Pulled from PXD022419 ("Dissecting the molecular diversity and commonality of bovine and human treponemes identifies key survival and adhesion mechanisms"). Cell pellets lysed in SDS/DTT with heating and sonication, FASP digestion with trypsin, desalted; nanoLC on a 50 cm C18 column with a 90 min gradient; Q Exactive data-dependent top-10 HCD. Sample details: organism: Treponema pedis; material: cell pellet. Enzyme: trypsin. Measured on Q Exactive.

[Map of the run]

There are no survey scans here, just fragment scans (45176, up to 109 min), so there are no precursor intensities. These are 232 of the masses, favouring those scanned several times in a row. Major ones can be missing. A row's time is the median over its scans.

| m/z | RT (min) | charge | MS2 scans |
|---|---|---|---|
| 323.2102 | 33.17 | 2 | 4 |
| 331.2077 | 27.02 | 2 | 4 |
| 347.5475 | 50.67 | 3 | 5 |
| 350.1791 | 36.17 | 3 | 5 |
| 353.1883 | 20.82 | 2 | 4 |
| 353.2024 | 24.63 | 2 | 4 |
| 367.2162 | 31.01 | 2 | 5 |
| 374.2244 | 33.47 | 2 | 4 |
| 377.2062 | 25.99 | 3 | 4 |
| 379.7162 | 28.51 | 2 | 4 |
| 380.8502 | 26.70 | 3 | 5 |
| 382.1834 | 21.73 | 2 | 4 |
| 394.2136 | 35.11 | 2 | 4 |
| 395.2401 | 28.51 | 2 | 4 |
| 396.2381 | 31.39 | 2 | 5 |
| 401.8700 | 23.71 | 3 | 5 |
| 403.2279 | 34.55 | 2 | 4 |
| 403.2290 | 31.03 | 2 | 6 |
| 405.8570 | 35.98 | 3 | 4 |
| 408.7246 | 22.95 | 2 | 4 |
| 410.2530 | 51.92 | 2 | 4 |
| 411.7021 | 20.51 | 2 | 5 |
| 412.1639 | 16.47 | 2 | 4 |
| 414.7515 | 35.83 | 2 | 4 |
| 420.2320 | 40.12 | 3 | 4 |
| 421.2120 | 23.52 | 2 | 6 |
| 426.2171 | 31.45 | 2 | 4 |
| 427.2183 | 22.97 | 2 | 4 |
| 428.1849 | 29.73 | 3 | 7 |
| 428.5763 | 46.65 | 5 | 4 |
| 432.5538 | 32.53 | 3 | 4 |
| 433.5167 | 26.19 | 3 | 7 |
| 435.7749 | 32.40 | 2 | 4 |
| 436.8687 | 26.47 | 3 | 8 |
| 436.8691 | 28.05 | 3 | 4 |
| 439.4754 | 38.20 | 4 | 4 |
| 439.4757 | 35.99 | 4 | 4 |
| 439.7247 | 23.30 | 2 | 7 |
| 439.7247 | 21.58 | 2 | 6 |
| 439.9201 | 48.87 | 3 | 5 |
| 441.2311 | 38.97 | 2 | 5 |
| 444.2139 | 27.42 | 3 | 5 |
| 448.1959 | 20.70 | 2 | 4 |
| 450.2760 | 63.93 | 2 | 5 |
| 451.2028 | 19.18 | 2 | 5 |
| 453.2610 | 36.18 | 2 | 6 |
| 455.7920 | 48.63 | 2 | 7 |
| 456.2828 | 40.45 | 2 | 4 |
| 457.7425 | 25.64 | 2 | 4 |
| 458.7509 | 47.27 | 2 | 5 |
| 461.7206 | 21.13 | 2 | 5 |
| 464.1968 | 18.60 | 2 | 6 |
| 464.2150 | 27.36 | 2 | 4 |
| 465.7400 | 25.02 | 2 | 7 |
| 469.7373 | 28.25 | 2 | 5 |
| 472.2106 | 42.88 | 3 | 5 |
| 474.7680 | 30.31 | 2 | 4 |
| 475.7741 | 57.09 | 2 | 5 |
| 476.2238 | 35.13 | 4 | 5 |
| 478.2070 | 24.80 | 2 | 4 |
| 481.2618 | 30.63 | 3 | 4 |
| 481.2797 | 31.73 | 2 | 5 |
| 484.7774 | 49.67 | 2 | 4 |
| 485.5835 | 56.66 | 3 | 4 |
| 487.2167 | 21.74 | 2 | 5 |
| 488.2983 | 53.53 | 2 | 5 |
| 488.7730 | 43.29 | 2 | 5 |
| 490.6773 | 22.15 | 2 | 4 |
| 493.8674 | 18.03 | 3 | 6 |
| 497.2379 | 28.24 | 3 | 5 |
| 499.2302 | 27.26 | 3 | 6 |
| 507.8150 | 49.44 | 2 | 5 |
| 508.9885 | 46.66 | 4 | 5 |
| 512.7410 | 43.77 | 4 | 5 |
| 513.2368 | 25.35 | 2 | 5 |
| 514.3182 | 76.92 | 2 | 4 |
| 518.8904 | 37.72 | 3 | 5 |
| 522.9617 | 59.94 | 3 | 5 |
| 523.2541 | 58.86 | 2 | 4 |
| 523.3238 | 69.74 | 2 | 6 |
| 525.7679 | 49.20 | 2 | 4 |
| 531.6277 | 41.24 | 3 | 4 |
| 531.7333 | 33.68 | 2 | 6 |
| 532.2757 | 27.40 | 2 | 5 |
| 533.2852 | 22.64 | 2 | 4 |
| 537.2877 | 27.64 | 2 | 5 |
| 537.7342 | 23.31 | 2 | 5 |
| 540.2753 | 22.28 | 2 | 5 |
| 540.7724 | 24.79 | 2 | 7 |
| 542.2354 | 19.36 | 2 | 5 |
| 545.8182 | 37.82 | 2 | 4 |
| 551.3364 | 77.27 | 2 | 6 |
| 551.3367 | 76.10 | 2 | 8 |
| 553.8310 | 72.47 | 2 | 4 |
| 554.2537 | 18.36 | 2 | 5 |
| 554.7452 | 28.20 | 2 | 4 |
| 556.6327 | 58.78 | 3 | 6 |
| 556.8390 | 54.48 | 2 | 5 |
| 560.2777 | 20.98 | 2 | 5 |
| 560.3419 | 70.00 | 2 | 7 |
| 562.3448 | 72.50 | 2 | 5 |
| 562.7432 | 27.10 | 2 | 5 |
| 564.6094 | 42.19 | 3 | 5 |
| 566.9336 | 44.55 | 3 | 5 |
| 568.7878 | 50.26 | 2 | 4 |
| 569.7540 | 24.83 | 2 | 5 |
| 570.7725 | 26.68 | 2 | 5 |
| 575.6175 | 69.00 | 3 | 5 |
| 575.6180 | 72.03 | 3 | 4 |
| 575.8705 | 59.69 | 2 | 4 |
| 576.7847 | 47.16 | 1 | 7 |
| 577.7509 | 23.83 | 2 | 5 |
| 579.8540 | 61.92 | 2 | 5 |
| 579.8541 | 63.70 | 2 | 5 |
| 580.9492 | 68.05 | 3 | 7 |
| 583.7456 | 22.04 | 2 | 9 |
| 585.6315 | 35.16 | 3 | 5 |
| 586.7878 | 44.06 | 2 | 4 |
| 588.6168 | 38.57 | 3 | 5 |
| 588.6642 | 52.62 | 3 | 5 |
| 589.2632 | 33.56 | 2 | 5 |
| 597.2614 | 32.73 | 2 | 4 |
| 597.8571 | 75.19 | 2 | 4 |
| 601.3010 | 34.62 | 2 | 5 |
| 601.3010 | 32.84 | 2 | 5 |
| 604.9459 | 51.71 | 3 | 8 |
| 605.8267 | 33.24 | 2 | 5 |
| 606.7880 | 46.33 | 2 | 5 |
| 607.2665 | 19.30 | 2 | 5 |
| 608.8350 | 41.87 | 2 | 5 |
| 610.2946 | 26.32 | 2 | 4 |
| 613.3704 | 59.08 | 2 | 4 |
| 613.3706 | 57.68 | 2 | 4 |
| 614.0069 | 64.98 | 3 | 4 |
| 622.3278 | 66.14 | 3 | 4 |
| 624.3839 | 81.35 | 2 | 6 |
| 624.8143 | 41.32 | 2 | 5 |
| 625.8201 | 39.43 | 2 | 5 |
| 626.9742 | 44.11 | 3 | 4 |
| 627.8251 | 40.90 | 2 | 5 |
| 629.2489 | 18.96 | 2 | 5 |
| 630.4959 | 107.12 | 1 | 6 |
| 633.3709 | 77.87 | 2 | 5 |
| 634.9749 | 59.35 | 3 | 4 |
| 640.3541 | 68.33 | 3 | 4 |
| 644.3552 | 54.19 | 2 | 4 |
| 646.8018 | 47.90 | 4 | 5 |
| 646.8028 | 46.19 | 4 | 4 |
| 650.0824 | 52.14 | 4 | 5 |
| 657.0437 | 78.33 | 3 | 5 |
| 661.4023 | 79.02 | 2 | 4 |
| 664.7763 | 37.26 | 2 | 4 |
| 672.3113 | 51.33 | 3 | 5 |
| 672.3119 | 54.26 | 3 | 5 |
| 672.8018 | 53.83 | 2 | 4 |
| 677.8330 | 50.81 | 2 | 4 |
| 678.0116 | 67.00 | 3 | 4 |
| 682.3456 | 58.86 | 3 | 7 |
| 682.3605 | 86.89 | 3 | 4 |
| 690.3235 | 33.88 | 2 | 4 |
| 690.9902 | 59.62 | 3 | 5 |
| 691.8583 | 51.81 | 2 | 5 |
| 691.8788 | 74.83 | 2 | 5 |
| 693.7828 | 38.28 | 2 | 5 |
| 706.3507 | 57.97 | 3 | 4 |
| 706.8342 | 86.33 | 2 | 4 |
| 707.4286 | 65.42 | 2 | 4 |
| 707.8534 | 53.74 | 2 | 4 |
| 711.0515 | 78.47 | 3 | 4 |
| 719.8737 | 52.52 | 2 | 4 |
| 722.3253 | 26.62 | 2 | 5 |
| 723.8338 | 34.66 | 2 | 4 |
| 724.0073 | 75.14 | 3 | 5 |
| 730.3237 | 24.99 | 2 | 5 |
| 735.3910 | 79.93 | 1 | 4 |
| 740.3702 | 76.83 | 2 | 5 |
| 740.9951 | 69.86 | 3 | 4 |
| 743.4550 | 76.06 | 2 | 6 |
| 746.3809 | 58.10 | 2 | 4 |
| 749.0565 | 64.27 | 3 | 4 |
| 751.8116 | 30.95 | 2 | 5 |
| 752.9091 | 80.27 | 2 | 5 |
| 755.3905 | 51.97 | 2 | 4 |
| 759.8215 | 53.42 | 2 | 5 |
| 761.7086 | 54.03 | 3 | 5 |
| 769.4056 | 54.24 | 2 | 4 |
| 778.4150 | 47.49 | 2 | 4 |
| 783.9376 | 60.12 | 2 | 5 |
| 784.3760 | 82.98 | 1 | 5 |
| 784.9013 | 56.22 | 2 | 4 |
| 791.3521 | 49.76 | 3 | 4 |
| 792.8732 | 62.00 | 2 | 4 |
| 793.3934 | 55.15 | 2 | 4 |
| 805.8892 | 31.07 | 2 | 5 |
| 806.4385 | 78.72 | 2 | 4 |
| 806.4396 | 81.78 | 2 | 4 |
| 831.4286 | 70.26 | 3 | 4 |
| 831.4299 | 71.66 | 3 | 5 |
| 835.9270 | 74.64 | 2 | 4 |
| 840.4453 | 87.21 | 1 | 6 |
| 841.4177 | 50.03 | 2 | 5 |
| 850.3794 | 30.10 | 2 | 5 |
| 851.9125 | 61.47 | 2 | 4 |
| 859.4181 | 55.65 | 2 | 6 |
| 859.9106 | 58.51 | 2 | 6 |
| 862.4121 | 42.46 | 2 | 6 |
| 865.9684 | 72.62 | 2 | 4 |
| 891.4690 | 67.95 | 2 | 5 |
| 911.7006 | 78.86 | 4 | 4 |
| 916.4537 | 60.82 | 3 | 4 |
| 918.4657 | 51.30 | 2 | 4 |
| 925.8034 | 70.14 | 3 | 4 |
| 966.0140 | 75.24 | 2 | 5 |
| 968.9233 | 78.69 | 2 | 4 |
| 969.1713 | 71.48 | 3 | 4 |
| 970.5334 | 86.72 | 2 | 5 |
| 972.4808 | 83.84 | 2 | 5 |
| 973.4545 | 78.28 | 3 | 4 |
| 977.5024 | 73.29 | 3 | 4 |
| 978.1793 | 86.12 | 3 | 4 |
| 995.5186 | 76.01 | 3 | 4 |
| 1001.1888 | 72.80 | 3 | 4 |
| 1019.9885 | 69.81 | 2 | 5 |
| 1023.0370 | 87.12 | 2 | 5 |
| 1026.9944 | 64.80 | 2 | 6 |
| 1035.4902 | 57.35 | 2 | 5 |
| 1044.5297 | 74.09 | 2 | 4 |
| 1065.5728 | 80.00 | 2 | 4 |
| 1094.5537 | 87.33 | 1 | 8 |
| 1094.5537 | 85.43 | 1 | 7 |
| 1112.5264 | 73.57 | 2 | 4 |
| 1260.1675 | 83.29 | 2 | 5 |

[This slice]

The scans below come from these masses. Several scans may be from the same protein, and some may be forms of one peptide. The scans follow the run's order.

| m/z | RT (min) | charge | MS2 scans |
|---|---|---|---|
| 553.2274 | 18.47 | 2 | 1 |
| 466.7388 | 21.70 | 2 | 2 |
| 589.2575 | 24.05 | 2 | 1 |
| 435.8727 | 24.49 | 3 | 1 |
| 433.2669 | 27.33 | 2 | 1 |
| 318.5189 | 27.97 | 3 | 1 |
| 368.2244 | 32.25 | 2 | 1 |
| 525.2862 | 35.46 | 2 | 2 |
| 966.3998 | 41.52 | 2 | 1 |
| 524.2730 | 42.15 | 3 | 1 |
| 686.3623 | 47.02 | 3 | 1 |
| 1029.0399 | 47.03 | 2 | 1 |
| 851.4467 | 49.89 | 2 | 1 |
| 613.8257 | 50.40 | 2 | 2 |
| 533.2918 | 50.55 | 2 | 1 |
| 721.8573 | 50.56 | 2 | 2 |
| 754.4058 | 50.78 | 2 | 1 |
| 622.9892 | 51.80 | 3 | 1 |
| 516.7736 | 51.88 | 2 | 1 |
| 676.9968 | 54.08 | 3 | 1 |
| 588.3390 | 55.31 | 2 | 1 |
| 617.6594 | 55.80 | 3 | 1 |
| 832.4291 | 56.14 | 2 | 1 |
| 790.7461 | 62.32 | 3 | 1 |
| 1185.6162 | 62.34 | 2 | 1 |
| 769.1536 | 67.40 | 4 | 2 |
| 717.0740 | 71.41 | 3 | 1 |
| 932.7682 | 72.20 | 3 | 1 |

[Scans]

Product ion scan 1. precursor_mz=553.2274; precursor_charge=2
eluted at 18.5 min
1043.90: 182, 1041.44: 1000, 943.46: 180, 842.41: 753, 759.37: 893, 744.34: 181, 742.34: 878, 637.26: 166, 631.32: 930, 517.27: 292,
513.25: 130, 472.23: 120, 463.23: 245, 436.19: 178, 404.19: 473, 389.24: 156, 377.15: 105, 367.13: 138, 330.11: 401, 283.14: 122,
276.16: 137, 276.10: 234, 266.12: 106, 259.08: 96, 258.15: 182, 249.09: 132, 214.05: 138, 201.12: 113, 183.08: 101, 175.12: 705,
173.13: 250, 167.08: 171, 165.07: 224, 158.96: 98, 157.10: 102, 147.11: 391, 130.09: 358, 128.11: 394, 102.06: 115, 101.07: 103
Explained peaks: 147.11: y1 | 276.16: y2 | 436.19: y3 | 130.09: y1-NH3 | 258.15: y2-H2O | 102.06: immonium E
What it could be: {"TGC(+57.02)FGFC(+57.02)EK": "highly likely, 90%"}

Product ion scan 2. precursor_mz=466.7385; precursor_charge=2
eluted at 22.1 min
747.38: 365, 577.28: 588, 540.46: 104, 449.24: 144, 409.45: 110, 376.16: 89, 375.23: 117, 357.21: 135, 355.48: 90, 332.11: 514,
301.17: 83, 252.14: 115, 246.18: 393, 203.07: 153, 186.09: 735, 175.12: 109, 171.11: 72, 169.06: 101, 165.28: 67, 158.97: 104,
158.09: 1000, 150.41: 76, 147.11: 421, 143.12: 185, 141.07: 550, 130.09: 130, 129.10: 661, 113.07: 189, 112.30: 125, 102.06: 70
Explained peaks: 147.11: y1 | 246.18: y2 | 375.23: y3 | 577.28: y5 | 747.38: y7 | 186.09: b2 | 129.10: y1-H2O | 130.09: y1-NH3 | 357.21: y3-H2O | 169.06: b2-NH3 | 158.09: a2 | 143.12: GI-CO internal | 171.11: GI internal | 203.07: SD internal | 332.11: SDE internal | 102.06: immonium E
What it could be: {"NAGISDEVK": "highly likely, 95%"}

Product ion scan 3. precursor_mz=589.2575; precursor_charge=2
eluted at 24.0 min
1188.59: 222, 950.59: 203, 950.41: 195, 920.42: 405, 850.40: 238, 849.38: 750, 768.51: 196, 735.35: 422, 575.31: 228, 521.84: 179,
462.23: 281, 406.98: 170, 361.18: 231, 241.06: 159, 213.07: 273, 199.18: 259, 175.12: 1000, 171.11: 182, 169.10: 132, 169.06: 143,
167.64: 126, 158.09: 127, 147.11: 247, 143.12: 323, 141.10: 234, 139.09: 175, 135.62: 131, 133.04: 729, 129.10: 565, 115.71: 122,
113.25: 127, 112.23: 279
Explained peaks: 175.12: y1 | 361.18: y3 | 462.23: y4 | 575.31: y5 | 735.35: y6 | 849.38: y7 | 920.42: y8 | 158.09: y1-NH3 | 133.04: a1 | 141.10: PA-CO internal | 169.10: PA internal
What it could be: {"C(+57.02)PANC(+57.02)ITGER": "almost certain, 99%"}

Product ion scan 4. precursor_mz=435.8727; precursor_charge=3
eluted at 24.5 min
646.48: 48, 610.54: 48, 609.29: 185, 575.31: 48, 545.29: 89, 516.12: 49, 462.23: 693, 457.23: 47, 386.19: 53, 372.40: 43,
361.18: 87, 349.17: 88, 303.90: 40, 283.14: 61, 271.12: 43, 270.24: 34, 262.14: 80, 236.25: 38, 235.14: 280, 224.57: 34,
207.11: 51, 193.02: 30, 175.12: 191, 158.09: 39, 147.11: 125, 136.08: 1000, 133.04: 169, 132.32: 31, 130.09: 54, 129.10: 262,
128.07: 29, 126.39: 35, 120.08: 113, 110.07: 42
Relative to scan 3, this peptide measures about 128.10 Da heavier. The peaks in common include scan 3's y1, y3, y4 and y5.
Explained peaks: 175.12: y1 | 361.18: y3 | 462.23: y4 | 575.31: y5 | 386.19: b3 | 457.23: b4 | 158.09: y1-NH3 | 271.12: b2-H2O | 283.14: PAN internal | 133.04: immonium C(cam)
What it could be: {"KC(+57.02)PANC(+57.02)ITGER": "almost certain, 99%"}

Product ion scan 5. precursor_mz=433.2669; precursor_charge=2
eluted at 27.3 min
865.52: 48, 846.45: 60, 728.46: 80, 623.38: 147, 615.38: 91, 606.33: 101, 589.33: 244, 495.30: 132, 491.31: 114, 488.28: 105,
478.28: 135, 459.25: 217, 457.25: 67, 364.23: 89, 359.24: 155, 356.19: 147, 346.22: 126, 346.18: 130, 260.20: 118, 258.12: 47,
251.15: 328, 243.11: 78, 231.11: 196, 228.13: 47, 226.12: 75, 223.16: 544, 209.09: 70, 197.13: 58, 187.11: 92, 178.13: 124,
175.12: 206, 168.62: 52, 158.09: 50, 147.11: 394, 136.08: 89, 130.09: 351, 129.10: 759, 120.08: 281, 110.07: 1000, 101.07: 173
Explained peaks: 147.11: y1 | 260.20: y2 | 615.38: y5 | 251.15: b2 | 364.23: b3 | 478.28: b4 | 606.33: b5 | 129.10: y1-H2O | 130.09: y1-NH3 | 346.22: b3-H2O | 223.16: a2 | 865.52: precursor | 228.13: IN internal | 243.11: NQ internal | 356.19: INQ internal | 101.07: immonium Q | 110.07: immonium H
What it could be: {"HIINQIK": "almost certain, 98%"}

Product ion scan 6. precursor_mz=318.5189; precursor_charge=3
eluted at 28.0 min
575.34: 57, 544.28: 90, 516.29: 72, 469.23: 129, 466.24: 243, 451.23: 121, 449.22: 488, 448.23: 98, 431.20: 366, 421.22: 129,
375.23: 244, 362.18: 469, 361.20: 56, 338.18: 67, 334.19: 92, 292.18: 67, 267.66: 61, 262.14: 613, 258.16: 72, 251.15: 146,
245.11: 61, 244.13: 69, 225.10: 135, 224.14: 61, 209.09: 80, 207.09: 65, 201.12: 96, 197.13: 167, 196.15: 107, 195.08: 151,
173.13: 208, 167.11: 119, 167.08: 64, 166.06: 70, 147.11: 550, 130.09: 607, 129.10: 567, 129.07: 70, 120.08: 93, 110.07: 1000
Explained peaks: 147.11: y1 | 262.14: y2 | 375.23: y3 | 575.34: y5 | 466.24: b4 | 129.10: y1-H2O | 130.09: y1-NH3 | 244.13: y2-H2O | 245.11: y2-NH3 | 224.14: b2-H2O | 361.20: b3-H2O | 362.18: b3-NH3 | 448.23: b4-H2O | 449.22: b4-NH3 | 173.13: SI-CO internal | 201.12: SI internal | 207.09: HS-H2O internal | 225.10: HS internal | 251.15: IH internal | 338.18: IHS internal | 110.07: immonium H
What it could be: {"QIHSILDK": "almost certain, 99%"}

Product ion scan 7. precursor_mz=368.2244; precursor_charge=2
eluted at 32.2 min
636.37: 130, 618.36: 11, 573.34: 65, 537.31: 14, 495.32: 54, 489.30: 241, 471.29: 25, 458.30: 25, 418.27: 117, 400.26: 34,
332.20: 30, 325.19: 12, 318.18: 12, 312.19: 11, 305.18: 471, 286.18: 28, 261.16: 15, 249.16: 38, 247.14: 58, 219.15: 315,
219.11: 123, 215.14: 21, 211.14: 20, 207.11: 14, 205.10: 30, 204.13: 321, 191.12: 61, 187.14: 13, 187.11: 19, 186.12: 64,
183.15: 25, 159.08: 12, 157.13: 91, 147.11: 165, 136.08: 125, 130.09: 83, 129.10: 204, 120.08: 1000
Explained peaks: 147.11: y1 | 204.13: y2 | 305.18: y3 | 418.27: y4 | 489.30: y5 | 636.37: y6 | 247.14: b2 | 318.18: b3 | 129.10: y1-H2O | 130.09: y1-NH3 | 186.12: y2-H2O | 187.11: y2-NH3 | 400.26: y4-H2O | 471.29: y5-H2O | 618.36: y6-H2O | 219.15: a2 | 159.08: TG internal | 187.14: LT-CO internal | 191.12: FA-CO internal | 215.14: LT internal | 219.11: FA internal | 286.18: ALT internal | 332.20: FAL internal | 120.08: immonium F
What it could be: {"VFALTGK": "almost certain, 99%"}

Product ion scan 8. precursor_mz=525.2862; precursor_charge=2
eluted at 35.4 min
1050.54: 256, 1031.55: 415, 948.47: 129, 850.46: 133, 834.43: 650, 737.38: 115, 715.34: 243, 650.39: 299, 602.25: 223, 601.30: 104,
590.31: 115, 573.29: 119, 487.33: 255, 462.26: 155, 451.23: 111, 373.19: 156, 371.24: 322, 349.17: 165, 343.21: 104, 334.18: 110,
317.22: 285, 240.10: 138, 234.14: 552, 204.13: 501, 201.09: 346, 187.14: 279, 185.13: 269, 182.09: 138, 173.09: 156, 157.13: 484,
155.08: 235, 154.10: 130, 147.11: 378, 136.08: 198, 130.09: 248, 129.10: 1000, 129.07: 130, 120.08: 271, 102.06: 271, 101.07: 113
Explained peaks: 147.11: y1 | 204.13: y2 | 317.22: y3 | 487.33: y5 | 650.39: y6 | 129.10: y1-H2O | 130.09: y1-NH3 | 182.09: b2-H2O | 715.34: b7-H2O | 334.18: YGL internal | 102.06: immonium E | 136.08: immonium Y
What it could be: {"QAAEYGLLGK": "almost certain, 99%"}
Another precursor seems to contribute: LAEQGKNPFQLDSK, 3+, precursor 525.61. Ions: 185.13: b2 | 234.14: y2 | 349.17: y3 | 462.26: y4 | 590.31: y5 | 834.43: y7

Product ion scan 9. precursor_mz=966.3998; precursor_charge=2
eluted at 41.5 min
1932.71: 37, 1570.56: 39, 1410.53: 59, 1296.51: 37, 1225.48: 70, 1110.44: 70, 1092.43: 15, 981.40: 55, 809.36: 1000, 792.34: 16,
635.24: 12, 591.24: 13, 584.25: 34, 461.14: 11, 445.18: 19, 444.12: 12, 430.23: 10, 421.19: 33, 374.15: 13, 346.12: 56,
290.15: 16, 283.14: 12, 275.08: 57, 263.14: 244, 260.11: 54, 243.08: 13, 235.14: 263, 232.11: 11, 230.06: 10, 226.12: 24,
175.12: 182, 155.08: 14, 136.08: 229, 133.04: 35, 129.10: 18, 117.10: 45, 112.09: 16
Explained peaks: 175.12: y1 | 290.15: y2 | 421.19: y3 | 584.25: y4 | 809.36: y7 | 981.40: y9 | 1110.44: y10 | 1225.48: y11 | 1296.51: y12 | 1570.56: y14 | 263.14: b2 | 792.34: y7-NH3 | 1092.43: y10-H2O | 235.14: a2 | 155.08: PG internal | 226.12: PGA internal | 232.11: VC(+57.02)-CO internal | 260.11: VC(+57.02) internal | 275.08: C(+57.02)N internal | 346.12: C(+57.02)NA internal | 374.15: VC(+57.02)N internal | 445.18: VC(+57.02)NA internal | 461.14: C(+57.02)NAD internal | 112.09: immonium R-NH3 | 133.04: immonium C(cam) | 136.08: immonium Y
What it could be: {"YVVC(+57.02)NADEGDPGAYMDR": "almost certain, 99%"}

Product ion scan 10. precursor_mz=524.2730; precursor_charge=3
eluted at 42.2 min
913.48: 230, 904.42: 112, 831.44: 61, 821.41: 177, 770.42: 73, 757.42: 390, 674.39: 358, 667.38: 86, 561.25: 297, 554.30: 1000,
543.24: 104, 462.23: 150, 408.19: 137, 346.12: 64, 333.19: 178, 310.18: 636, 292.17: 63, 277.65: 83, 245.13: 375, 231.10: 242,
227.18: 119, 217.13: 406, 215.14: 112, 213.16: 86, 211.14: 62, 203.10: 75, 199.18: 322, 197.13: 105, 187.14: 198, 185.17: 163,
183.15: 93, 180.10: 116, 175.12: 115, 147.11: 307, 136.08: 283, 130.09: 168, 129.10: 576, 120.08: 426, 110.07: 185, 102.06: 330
Explained peaks: 147.11: y1 | 310.18: y2 | 554.30: y4 | 277.65: y4²⁺ | 667.38: y5 | 561.25: b5 | 904.42: b8 | 129.10: y1-H2O | 130.09: y1-NH3 | 292.17: y2-H2O | 543.24: b5-H2O | 346.12: SEE internal | 408.19: PFY internal | 102.06: immonium E | 120.08: immonium F | 136.08: immonium Y
What it could be: {"KSSEEITEIPFYK": "highly likely, 90%"}

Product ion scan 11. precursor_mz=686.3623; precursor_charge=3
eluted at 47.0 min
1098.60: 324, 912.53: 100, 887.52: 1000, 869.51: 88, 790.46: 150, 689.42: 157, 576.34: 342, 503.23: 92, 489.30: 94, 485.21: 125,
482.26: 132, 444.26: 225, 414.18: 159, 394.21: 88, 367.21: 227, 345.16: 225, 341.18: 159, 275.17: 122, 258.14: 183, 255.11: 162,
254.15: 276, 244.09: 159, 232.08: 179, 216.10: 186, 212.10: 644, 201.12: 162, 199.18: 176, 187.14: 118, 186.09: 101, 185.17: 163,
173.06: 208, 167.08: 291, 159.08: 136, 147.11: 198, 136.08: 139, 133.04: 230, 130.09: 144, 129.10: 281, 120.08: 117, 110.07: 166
Explained peaks: 147.11: y1 | 275.17: y2 | 489.30: y4 | 576.34: y5 | 689.42: y6 | 790.46: y7 | 887.52: y8 | 444.26: y8²⁺ | 1098.60: y10 | 159.08: b2 | 503.23: b5 | 129.10: y1-H2O | 130.09: y1-NH3 | 258.14: y2-NH3 | 869.51: y8-H2O | 254.15: b3-H2O | 414.18: b4-H2O | 485.21: b5-H2O | 186.09: GQ internal | 201.12: SL internal | 212.10: PN internal | 216.10: QS internal | 232.08: C(+57.02)A internal | 345.16: LC(+57.02)A internal | 133.04: immonium C(cam)
What it could be: {"ASLC(+57.02)ALGQSAPNPTLSTIQK": "almost certain, 99%"}

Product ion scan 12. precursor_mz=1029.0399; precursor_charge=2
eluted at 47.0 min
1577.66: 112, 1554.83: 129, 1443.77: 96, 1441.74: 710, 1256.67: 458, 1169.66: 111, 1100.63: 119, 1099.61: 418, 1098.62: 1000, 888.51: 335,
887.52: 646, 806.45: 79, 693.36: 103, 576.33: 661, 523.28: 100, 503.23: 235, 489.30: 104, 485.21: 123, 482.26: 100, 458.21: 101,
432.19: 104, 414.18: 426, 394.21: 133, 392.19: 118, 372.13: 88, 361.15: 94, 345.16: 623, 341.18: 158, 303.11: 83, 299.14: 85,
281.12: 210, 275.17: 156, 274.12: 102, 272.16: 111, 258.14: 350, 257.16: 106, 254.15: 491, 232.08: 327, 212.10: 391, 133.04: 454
The same neutral mass as scan 11, at another charge and at about the same time. The peaks in common include that scan's b5, y2, y4, y5, y8 and y10.
Explained peaks: 275.17: y2 | 489.30: y4 | 576.33: y5 | 887.52: y8 | 1098.62: y10 | 1169.66: y11 | 1256.67: y12 | 1441.74: y14 | 1554.83: y15 | 272.16: b3 | 432.19: b4 | 503.23: b5 | 257.16: y2-H2O | 258.14: y2-NH3 | 254.15: b3-H2O | 414.18: b4-H2O | 485.21: b5-H2O | 212.10: PN internal | 232.08: C(+57.02)A internal | 274.12: LC(+57.02) internal | 345.16: LC(+57.02)A internal | 361.15: SLC(+57.02) internal | 523.28: PNPTL internal | 133.04: immonium C(cam)
What it could be: {"ASLC(+57.02)ALGQSAPNPTLSTIQK": "almost certain, 99%"}

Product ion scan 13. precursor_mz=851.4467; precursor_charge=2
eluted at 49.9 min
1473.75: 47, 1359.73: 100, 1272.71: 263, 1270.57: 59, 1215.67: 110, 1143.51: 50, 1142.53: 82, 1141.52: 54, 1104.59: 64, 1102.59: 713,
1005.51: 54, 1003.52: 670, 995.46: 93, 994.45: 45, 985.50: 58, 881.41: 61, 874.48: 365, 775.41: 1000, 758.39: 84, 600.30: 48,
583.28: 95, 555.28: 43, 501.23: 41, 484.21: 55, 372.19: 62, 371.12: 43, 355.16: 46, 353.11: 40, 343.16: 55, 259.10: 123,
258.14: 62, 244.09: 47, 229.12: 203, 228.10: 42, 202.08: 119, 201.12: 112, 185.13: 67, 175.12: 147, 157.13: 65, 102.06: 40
Explained peaks: 175.12: y1 | 775.41: y7 | 874.48: y8 | 1003.52: y9 | 1102.59: y10 | 1215.67: y11 | 1272.71: y12 | 1359.73: y13 | 229.12: b2 | 343.16: b3 | 600.30: b6 | 758.39: y7-NH3 | 985.50: y9-H2O | 583.28: b6-NH3 | 201.12: a2 | 202.08: NS internal | 244.09: EN internal | 258.14: SGL internal | 259.10: NSG internal | 372.19: NSGL internal | 102.06: immonium E
What it could be: {"VENSGLVEVPMGTTLR": "almost certain, 99%"}

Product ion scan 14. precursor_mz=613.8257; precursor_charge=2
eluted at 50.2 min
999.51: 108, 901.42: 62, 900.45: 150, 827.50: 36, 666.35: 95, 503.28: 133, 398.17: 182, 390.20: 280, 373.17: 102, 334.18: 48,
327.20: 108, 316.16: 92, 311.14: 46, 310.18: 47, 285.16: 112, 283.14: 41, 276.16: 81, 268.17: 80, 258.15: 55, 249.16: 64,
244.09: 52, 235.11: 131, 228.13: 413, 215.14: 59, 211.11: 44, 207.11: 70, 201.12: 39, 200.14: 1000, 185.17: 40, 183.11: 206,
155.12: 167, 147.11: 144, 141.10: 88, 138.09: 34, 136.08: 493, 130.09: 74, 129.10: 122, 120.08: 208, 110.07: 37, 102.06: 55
Explained peaks: 147.11: y1 | 276.16: y2 | 390.20: y3 | 503.28: y4 | 666.35: y5 | 900.45: y7 | 228.13: b2 | 327.20: b3 | 129.10: y1-H2O | 130.09: y1-NH3 | 258.15: y2-H2O | 373.17: y3-NH3 | 211.11: b2-NH3 | 310.18: b3-NH3 | 200.14: a2 | 207.11: SF-CO internal | 235.11: SF internal | 244.09: NE internal | 283.14: FY-CO internal | 311.14: FY internal | 316.16: VSF-H2O internal | 334.18: VSF internal | 398.17: SFY internal | 102.06: immonium E | 120.08: immonium F | 136.08: immonium Y
What it could be: {"NLVSFYINEK": "almost certain, 99%"}

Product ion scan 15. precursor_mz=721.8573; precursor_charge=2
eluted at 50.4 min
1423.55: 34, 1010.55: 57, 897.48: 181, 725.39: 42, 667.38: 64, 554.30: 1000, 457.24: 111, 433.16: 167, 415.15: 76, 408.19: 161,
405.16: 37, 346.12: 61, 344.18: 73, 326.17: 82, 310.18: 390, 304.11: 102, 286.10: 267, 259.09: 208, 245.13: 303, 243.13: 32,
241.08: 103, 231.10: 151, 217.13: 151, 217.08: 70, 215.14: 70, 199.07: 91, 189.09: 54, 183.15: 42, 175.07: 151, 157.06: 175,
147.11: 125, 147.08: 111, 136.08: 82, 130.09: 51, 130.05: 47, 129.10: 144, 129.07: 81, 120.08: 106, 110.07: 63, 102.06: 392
Against scan 10, the neutral mass is about 128.10 Da lighter. The peaks in common include scan 10's y1, y2, y4 and y5. Moved by the same mass: scan 10's b5 to 433.16 (b4 here).
Explained peaks: 147.11: y1 | 310.18: y2 | 457.24: y3 | 554.30: y4 | 667.38: y5 | 897.48: y7 | 1010.55: y8 | 175.07: b2 | 304.11: b3 | 433.16: b4 | 129.10: y1-H2O | 130.09: y1-NH3 | 157.06: b2-H2O | 286.10: b3-H2O | 415.15: b4-H2O | 147.08: a2 | 405.16: a4 | 189.09: SE-CO internal | 199.07: SE-H2O internal | 215.14: IT internal | 217.08: SE internal | 217.13: PF-CO internal | 231.10: TE internal | 241.08: EE-H2O internal | 243.13: EI internal | 245.13: PF internal | 259.09: EE internal | 326.17: EIT-H2O internal | 344.18: EIT internal | 346.12: SEE internal | 408.19: PFY internal | 102.06: immonium E | 120.08: immonium F | 136.08: immonium Y
What it could be: {"SSEEITEIPFYK": "almost certain, 99%"}

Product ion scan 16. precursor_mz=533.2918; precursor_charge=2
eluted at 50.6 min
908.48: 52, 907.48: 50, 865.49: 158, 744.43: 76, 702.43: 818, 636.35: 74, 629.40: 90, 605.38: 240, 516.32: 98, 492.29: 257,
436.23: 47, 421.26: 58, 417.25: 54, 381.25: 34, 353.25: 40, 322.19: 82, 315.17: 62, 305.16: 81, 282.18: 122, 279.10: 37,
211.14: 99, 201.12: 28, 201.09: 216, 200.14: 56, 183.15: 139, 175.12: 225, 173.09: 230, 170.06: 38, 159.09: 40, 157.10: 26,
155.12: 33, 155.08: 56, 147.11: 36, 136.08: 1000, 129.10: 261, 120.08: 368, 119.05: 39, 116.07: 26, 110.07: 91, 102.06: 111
Explained peaks: 175.12: y1 | 322.19: y2 | 421.26: y3 | 492.29: y4 | 605.38: y5 | 702.43: y6 | 865.49: y7 | 201.09: b2 | 305.16: y2-NH3 | 173.09: a2 | 183.15: PL-CO internal | 211.14: PL internal | 282.18: PLA internal | 381.25: PLAV internal | 102.06: immonium E | 120.08: immonium F | 136.08: immonium Y
What it could be: {"AEYPLAVFR": "almost certain, 99%"}
Another precursor seems to contribute: GVYDLVLER, 2+, precursor 532.29. Ions: 157.10: b2 | 417.25: y3 | 516.32: y4 | 629.40: y5 | 744.43: y6 | 907.48: y7

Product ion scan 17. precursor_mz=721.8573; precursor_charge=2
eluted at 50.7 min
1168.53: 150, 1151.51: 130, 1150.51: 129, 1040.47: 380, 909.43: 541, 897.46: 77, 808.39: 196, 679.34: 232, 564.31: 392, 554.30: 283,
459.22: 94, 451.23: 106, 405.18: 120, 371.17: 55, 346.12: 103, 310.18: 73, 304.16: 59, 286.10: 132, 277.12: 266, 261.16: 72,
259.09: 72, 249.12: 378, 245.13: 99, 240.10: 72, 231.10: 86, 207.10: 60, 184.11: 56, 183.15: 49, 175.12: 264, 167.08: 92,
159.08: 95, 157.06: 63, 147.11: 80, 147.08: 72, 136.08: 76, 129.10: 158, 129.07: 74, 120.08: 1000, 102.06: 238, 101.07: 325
The same precursor as scan 15 and at about the same time. The peaks in common include that scan's y1, y2, y4 and y7.
Explained peaks: 147.11: y1 | 310.18: y2 | 554.30: y4 | 897.46: y7 | 129.10: y1-H2O | 157.06: b2-H2O | 286.10: b3-H2O | 147.08: a2 | 346.12: SEE internal | 102.06: immonium E | 120.08: immonium F | 136.08: immonium Y
What it could be: {"SSEEITEIPFYK": "highly likely, 90%"}
Another precursor seems to contribute: FEQMTEDLFER, 2+, precursor 722.83. Ions: 175.12: y1 | 277.12: b2 | 304.16: y2 | 405.18: b3 | 451.23: y3 | 564.31: y4 | 679.34: y5 | 808.39: y6 | 909.43: y7 | 1040.47: y8 | 1168.53: y9

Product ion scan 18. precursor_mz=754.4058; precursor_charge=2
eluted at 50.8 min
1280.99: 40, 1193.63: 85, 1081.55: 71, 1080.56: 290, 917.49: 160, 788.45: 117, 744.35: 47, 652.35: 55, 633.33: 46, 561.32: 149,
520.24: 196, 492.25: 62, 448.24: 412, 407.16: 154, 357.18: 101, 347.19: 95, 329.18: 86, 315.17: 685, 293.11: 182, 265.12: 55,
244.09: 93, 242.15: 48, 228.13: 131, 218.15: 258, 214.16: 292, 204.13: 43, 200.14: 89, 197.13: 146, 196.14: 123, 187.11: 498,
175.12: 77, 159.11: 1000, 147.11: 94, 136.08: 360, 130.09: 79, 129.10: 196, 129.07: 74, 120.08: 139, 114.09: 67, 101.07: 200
Explained peaks: 147.11: y1 | 218.15: y2 | 347.19: y3 | 448.24: y4 | 561.32: y5 | 788.45: y7 | 917.49: y8 | 1080.56: y9 | 1193.63: y10 | 187.11: b2 | 315.17: b3 | 129.10: y1-H2O | 130.09: y1-NH3 | 200.14: y2-H2O | 329.18: y3-H2O | 652.35: y11-H2O²⁺ | 159.11: a2 | 214.16: QI-CO internal | 228.13: VQ internal | 242.15: QI internal | 244.09: EN internal | 265.12: YE-CO internal | 293.11: YE internal | 357.18: ENL internal | 407.16: YEN internal | 520.24: IYEN internal | 136.08: immonium Y
What it could be: {"SVQIYENLITEAK": "almost certain, 99%"}

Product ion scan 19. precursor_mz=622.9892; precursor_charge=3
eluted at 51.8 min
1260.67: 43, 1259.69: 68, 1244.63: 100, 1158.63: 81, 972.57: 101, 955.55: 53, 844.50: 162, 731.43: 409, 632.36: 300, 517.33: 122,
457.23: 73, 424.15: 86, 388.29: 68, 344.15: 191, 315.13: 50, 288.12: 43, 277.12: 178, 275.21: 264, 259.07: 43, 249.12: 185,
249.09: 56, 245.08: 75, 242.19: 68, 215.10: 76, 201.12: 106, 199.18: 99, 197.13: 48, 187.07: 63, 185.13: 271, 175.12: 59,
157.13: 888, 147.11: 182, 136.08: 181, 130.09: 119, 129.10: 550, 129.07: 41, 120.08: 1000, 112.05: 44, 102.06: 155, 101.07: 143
Explained peaks: 147.11: y1 | 275.21: y2 | 388.29: y3 | 517.33: y4 | 632.36: y5 | 731.43: y6 | 844.50: y7 | 972.57: y8 | 1158.63: y10 | 1259.69: y11 | 185.13: b2 | 129.10: y1-H2O | 130.09: y1-NH3 | 955.55: y8-NH3 | 157.13: a2 | 187.07: GE internal | 215.10: VD internal | 242.19: IK internal | 245.08: DE internal | 249.09: M(+15.99)T internal | 249.12: FE-CO internal | 277.12: FE internal | 288.12: TGE internal | 315.13: GEQ internal | 344.15: VDE internal | 424.15: FEM(+15.99) internal | 457.23: IVDE internal | 101.07: immonium Q | 102.06: immonium E | 120.08: immonium F
What it could be: {"ALFEM(+15.99)TGEQIVDEIKK": "almost certain, 99%"}

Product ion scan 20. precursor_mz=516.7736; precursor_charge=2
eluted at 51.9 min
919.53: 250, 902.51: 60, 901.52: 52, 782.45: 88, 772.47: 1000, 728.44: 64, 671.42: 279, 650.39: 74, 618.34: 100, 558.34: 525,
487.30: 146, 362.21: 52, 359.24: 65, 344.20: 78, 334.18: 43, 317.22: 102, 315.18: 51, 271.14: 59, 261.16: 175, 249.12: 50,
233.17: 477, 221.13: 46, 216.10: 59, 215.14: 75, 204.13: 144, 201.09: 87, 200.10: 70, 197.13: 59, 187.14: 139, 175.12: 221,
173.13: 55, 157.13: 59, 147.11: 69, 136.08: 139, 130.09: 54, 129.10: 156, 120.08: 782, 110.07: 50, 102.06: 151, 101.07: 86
Against scan 8, this peptide measures about 17.03 Da lighter. Recurring here: scan 8's y1, y2, y3 and y6.
Explained peaks: 147.11: y1 | 204.13: y2 | 317.22: y3 | 650.39: y6 | 129.10: y1-H2O | 130.09: y1-NH3 | 101.07: immonium Q | 102.06: immonium E | 136.08: immonium Y
What it could be: {"(-17.03)-QAAEYGLLGK": "highly likely, 90%"}
Another precursor seems to contribute: IFTLAQALR, 2+, precursor 516.82. Ions: 175.12: y1 | 261.16: b2 | 359.24: y3 | 362.21: b3 | 487.30: y4 | 558.34: y5 | 671.42: y6 | 772.47: y7 | 919.53: y8

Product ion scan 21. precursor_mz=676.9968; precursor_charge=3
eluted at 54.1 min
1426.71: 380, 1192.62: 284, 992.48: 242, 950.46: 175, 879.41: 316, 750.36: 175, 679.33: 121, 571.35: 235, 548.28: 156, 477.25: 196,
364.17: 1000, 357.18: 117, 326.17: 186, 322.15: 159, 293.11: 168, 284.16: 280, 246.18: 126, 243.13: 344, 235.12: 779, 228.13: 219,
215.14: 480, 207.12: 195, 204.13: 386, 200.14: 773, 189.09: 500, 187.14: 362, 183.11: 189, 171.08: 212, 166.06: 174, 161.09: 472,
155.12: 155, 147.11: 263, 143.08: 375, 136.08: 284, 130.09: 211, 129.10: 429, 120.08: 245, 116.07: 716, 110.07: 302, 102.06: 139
Explained peaks: 147.11: y1 | 204.13: y2 | 364.17: y3 | 477.25: y4 | 548.28: y5 | 679.33: y6 | 750.36: y7 | 879.41: y8 | 992.48: y9 | 1192.62: y11 | 1426.71: y13 | 189.09: b2 | 129.10: y1-H2O | 130.09: y1-NH3 | 171.08: b2-H2O | 284.16: b3-H2O | 161.09: a2 | 187.14: TI-CO internal | 207.12: PH-CO internal | 215.14: TI internal | 235.12: PH internal | 243.13: IE internal | 322.15: PHS internal | 102.06: immonium E | 110.07: immonium H
What it could be: {"STIEGDPHSIIEAMAIC(+57.02)GK": "almost certain, 99%"}

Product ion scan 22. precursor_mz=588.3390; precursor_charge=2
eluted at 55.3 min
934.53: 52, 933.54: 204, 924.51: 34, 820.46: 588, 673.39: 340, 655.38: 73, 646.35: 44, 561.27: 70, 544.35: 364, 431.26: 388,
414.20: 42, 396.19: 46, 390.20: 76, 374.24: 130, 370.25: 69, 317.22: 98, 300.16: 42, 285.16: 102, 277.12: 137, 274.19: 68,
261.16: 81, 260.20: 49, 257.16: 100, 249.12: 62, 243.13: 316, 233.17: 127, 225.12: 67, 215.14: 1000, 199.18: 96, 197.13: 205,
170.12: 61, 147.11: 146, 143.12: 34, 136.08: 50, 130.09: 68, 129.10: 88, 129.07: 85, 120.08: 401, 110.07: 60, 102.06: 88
Explained peaks: 147.11: y1 | 260.20: y2 | 317.22: y3 | 374.24: y4 | 431.26: y5 | 544.35: y6 | 673.39: y7 | 820.46: y8 | 933.54: y9 | 243.13: b2 | 129.10: y1-H2O | 130.09: y1-NH3 | 655.38: y7-H2O | 225.12: b2-H2O | 102.06: a1 | 215.14: a2 | 233.17: IF-CO internal | 249.12: FE-CO internal | 261.16: IF internal | 277.12: FE internal | 285.16: IGGG internal | 300.16: EIG internal | 390.20: IFE internal | 120.08: immonium F
What it could be: {"EIIFEIGGGIK": "almost certain, 99%"}

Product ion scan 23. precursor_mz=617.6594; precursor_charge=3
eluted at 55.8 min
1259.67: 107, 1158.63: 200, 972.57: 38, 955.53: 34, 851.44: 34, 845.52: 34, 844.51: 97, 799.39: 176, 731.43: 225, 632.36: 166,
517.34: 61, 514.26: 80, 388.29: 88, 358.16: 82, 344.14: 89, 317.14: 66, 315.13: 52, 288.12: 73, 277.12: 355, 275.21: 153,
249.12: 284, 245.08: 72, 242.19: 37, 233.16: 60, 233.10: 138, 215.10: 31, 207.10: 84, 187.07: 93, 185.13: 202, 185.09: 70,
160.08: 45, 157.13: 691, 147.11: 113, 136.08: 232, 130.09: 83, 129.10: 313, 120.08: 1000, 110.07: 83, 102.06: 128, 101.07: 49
Compared with scan 19, the neutral mass is about 15.99 Da lighter. Recurring here: that scan's y3, y4, y5, y6, y7, y8, y10 and y11.
Explained peaks: 147.11: y1 | 275.21: y2 | 388.29: y3 | 517.34: y4 | 632.36: y5 | 731.43: y6 | 844.51: y7 | 972.57: y8 | 1158.63: y10 | 1259.67: y11 | 185.13: b2 | 129.10: y1-H2O | 130.09: y1-NH3 | 955.53: y8-NH3 | 157.13: a2 | 187.07: GE internal | 215.10: VD internal | 233.10: MT internal | 242.19: IK internal | 245.08: DE internal | 249.12: FE-CO internal | 277.12: FE internal | 288.12: TGE internal | 315.13: GEQ internal | 344.14: VDE internal | 358.16: DEI internal | 101.07: immonium Q | 102.06: immonium E | 120.08: immonium F
What it could be: {"ALFEMTGEQIVDEIKK": "almost certain, 99%"}

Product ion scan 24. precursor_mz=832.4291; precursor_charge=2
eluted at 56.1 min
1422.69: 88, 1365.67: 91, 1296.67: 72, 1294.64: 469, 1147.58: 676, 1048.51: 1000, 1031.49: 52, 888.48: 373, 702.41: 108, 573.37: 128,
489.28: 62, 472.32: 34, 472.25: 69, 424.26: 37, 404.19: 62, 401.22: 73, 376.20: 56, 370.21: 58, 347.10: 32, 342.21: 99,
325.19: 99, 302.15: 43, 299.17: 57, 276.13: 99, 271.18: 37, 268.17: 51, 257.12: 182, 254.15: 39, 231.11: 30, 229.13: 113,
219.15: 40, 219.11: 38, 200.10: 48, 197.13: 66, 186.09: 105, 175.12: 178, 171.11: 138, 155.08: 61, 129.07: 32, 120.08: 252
Explained peaks: 175.12: y1 | 472.32: y4 | 573.37: y5 | 702.41: y6 | 888.48: y8 | 1048.51: y9 | 1147.58: y10 | 1294.64: y11 | 1365.67: y12 | 171.11: b2 | 299.17: b4 | 370.21: b5 | 271.18: y2-NH3 | 1031.49: y9-NH3 | 342.21: a5 | 129.07: GA internal | 186.09: GAG internal | 200.10: AGA internal | 219.11: AF internal | 257.12: GAGA internal | 276.13: GAF internal | 347.10: C(+57.02)GE internal | 120.08: immonium F
What it could be: {"LGAGAFVC(+57.02)GEETALLR": "almost certain, 99%"}

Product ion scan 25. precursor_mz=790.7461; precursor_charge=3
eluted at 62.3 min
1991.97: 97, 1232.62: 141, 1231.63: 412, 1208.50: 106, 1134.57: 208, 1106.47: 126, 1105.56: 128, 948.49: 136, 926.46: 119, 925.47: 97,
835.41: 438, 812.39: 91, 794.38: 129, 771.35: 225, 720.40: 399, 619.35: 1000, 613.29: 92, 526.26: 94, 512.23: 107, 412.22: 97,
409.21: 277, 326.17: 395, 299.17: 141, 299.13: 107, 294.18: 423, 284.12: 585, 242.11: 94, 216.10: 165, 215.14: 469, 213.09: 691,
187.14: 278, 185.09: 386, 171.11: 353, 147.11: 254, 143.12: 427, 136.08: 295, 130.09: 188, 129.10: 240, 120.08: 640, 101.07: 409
Explained peaks: 147.11: y1 | 294.18: y2 | 409.21: y3 | 619.35: y5 | 720.40: y6 | 835.41: y7 | 948.49: y8 | 1134.57: y10 | 1231.63: y11 | 171.11: b2 | 299.17: b3 | 812.39: b10 | 925.47: b11 | 129.10: y1-H2O | 130.09: y1-NH3 | 794.38: b10-H2O | 143.12: a2 | 185.09: PS internal | 187.14: IT-CO internal | 213.09: PD internal | 215.14: IT internal | 216.10: TGG internal | 242.11: GPS internal | 284.12: PDA internal | 299.13: GGPS internal | 326.17: PID internal | 412.22: PSGGI internal | 512.23: PDALD internal | 613.29: PDALDT internal | 101.07: immonium Q | 120.08: immonium F
What it could be: {"AVQTGGPSGGIITPDALDTPIDFK": "almost certain, 99%"}

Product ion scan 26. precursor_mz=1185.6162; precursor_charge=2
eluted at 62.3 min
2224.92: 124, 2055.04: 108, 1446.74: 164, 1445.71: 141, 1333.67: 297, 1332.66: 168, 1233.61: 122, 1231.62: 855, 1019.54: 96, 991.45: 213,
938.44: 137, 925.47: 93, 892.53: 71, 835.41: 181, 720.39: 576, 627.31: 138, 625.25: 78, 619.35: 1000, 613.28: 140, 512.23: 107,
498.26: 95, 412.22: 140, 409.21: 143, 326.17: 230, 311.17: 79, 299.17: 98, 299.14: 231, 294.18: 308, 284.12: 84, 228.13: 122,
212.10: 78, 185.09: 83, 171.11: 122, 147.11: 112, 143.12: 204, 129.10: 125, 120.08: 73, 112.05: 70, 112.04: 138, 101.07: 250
Same neutral mass as scan 25, in a different charge state and at about the same time. The peaks in common include scan 25's b11, y1, y2, y3, y5, y6, y7 and y11.
Explained peaks: 147.11: y1 | 294.18: y2 | 409.21: y3 | 619.35: y5 | 720.39: y6 | 835.41: y7 | 1019.54: y9 | 1231.62: y11 | 1332.66: y12 | 171.11: b2 | 299.17: b3 | 925.47: b11 | 129.10: y1-H2O | 2055.04: y21-NH3 | 1333.67: b15-H2O | 143.12: a2 | 185.09: PS internal | 212.10: GGP internal | 228.13: VQ internal | 284.12: PDA internal | 299.14: GGPS internal | 326.17: PID internal | 412.22: PSGGI internal | 512.23: PDALD internal | 613.28: PDALDT internal | 101.07: immonium Q | 120.08: immonium F
What it could be: {"AVQTGGPSGGIITPDALDTPIDFK": "almost certain, 99%"}

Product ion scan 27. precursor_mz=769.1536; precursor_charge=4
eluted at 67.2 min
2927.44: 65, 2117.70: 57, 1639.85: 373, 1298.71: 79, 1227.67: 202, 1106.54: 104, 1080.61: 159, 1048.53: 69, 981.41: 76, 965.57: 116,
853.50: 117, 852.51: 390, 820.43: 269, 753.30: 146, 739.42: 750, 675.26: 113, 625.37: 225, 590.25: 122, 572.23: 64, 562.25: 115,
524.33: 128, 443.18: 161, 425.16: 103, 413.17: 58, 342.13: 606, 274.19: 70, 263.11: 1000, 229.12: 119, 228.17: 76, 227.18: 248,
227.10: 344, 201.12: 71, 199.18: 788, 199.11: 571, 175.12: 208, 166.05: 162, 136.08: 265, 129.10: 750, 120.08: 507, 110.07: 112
Explained peaks: 175.12: y1 | 274.19: y2 | 524.33: y4 | 625.37: y5 | 739.42: y6 | 852.51: y7 | 965.57: y8 | 1080.61: y9 | 1227.67: y10 | 1298.71: y11 | 1639.85: y14 | 820.43: y14²⁺ | 227.18: b2 | 199.18: a2 | 199.11: PE-CO internal | 201.12: VE-CO internal | 227.10: PE internal | 228.17: VK internal | 229.12: VE internal | 342.13: PED internal | 413.17: PEDA internal | 443.18: PEDT internal | 590.25: PEDTF internal | 675.26: PEDAFD internal | 110.07: immonium H | 120.08: immonium F | 136.08: immonium Y
What it could be: {"ILPEDTFYVEVKPEDAFDIINTHIVR": "highly likely, 90%"}

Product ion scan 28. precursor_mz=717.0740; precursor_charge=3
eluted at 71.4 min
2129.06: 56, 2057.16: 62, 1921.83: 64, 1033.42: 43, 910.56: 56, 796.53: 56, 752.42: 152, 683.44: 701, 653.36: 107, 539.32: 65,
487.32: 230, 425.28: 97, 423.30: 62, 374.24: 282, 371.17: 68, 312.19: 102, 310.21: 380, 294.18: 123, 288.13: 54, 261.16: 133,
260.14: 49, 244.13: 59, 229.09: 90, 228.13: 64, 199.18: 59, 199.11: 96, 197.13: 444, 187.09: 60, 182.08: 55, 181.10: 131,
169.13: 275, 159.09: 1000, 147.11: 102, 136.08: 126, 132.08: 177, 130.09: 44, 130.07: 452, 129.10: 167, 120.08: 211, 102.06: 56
Explained peaks: 147.11: y1 | 261.16: y2 | 374.24: y3 | 487.32: y4 | 683.44: y6 | 796.53: y7 | 910.56: y8 | 199.11: b2 | 312.19: b3 | 425.28: b4 | 539.32: b5 | 653.36: b6 | 752.42: b7 | 129.10: y1-H2O | 130.09: y1-NH3 | 244.13: y2-NH3 | 181.10: b2-H2O | 294.18: b3-H2O | 169.13: PV-CO internal | 197.13: PV internal | 228.13: IN internal | 229.09: NN internal | 260.14: TW-CO internal | 288.13: TW internal | 310.21: IPV internal | 423.30: IPVI internal | 102.06: immonium E | 159.09: immonium W
What it could be: {"PTIINNVETWANIPVILNK": "almost certain, 99%"}

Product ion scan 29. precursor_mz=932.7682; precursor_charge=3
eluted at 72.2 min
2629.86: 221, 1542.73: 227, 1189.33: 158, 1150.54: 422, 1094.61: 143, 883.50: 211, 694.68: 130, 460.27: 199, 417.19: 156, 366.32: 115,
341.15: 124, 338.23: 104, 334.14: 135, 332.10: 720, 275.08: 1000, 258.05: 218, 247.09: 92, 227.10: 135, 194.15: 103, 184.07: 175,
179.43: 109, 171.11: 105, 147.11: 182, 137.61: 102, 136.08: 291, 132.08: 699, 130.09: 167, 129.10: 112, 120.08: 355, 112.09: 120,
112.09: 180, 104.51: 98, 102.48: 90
Explained peaks: 147.11: y1 | 460.27: y4 | 1150.54: y10 | 275.08: b2 | 332.10: b3 | 129.10: y1-H2O | 130.09: y1-NH3 | 258.05: b2-NH3 | 247.09: a2 | 171.11: GL internal | 227.10: PE internal | 341.15: PEN internal | 120.08: immonium F | 136.08: immonium Y
What it could be: {"NC(+57.02)GLIDPENIEDYIAHDGYFALEK": "about even, 60%"}

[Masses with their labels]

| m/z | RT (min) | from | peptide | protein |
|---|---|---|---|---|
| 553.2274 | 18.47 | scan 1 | TGC(+57.02)FGFC(+57.02)EK | NADH dehydrogenase (Quinone) (S6A890) |
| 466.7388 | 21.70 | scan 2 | NAGISDEVK | NADH dehydrogenase (Quinone) (S6A890) |
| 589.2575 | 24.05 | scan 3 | C(+57.02)PANC(+57.02)ITGER | NADH dehydrogenase (Quinone) (S6A890) |
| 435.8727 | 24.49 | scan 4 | KC(+57.02)PANC(+57.02)ITGER | NADH dehydrogenase (Quinone) (S6A890) |
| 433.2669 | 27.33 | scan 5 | HIINQIK | NADH dehydrogenase (Quinone) (S6A890) |
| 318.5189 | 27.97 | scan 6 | QIHSILDK | NADH dehydrogenase (Quinone) (S6A890) |
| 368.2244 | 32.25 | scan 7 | VFALTGK | NADH dehydrogenase (Quinone) (S6A890) |
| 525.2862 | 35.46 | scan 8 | QAAEYGLLGK | NADH dehydrogenase (Quinone) (S6A890) |
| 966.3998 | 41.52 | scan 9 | YVVC(+57.02)NADEGDPGAYMDR | NADH dehydrogenase (Quinone) (S6A890) |
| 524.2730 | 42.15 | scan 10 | KSSEEITEIPFYK | NADH dehydrogenase (Quinone) (S6A890) |
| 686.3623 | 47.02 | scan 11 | ASLC(+57.02)ALGQSAPNPTLSTIQK | NADH dehydrogenase (Quinone) (S6A890) |
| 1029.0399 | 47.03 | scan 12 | ASLC(+57.02)ALGQSAPNPTLSTIQK | NADH dehydrogenase (Quinone) (S6A890) |
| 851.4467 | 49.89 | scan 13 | VENSGLVEVPMGTTLR | NADH dehydrogenase (Quinone) (S6A890) |
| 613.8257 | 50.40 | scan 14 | NLVSFYINEK | NADH dehydrogenase (Quinone) (S6A890) |
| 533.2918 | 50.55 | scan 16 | AEYPLAVFR | NADH dehydrogenase (Quinone) (S6A890) |
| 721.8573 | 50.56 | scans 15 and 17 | SSEEITEIPFYK | NADH dehydrogenase (Quinone) (S6A890) |
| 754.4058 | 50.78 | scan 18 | SVQIYENLITEAK | NADH dehydrogenase (Quinone) (S6A890) |
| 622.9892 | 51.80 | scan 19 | ALFEM(+15.99)TGEQIVDEIKK | NADH dehydrogenase (Quinone) (S6A890) |
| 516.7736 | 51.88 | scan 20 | (-17.03)-QAAEYGLLGK | NADH dehydrogenase (Quinone) (S6A890) |
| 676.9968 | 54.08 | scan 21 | STIEGDPHSIIEAMAIC(+57.02)GK | NADH dehydrogenase (Quinone) (S6A890) |
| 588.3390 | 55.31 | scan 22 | EIIFEIGGGIK | NADH dehydrogenase (Quinone) (S6A890) |
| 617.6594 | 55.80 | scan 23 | ALFEMTGEQIVDEIKK | NADH dehydrogenase (Quinone) (S6A890) |
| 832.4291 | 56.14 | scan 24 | LGAGAFVC(+57.02)GEETALLR | NADH dehydrogenase (Quinone) (S6A890) |
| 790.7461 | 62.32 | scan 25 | AVQTGGPSGGIITPDALDTPIDFK | NADH dehydrogenase (Quinone) (S6A890) |
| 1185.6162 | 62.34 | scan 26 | AVQTGGPSGGIITPDALDTPIDFK | NADH dehydrogenase (Quinone) (S6A890) |
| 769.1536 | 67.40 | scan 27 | ILPEDTFYVEVKPEDAFDIINTHIVR | NADH dehydrogenase (Quinone) (S6A890) |
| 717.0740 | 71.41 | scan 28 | PTIINNVETWANIPVILNK | NADH dehydrogenase (Quinone) (S6A890) |
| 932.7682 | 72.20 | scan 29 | NC(+57.02)GLIDPENIEDYIAHDGYFALEK (uncertain) | NADH dehydrogenase (Quinone) (S6A890), if the peptide is right |

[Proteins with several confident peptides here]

- Scans 1, 2, 3, 4, 5, 6, 7, 8, 9, 10, 11, 12, 13, 14, 15, 16, 17, 18, 19, 20, 21, 22, 23, 24, 25, 26, 27 and 28: 23 peptides of NADH dehydrogenase (Quinone) (TPE_0918, S6A890, Treponema pedis). These scans cover residues 13-34, 38-46, 52-77, 91-103, 136-151, 180-215, 228-236, 243-252, 267-282, 307-325, 343-376, 383-406, 457-464, 488-507, 528-537, 547-557 and 561-567 of its 586 residues. Scan 29 may belong here too.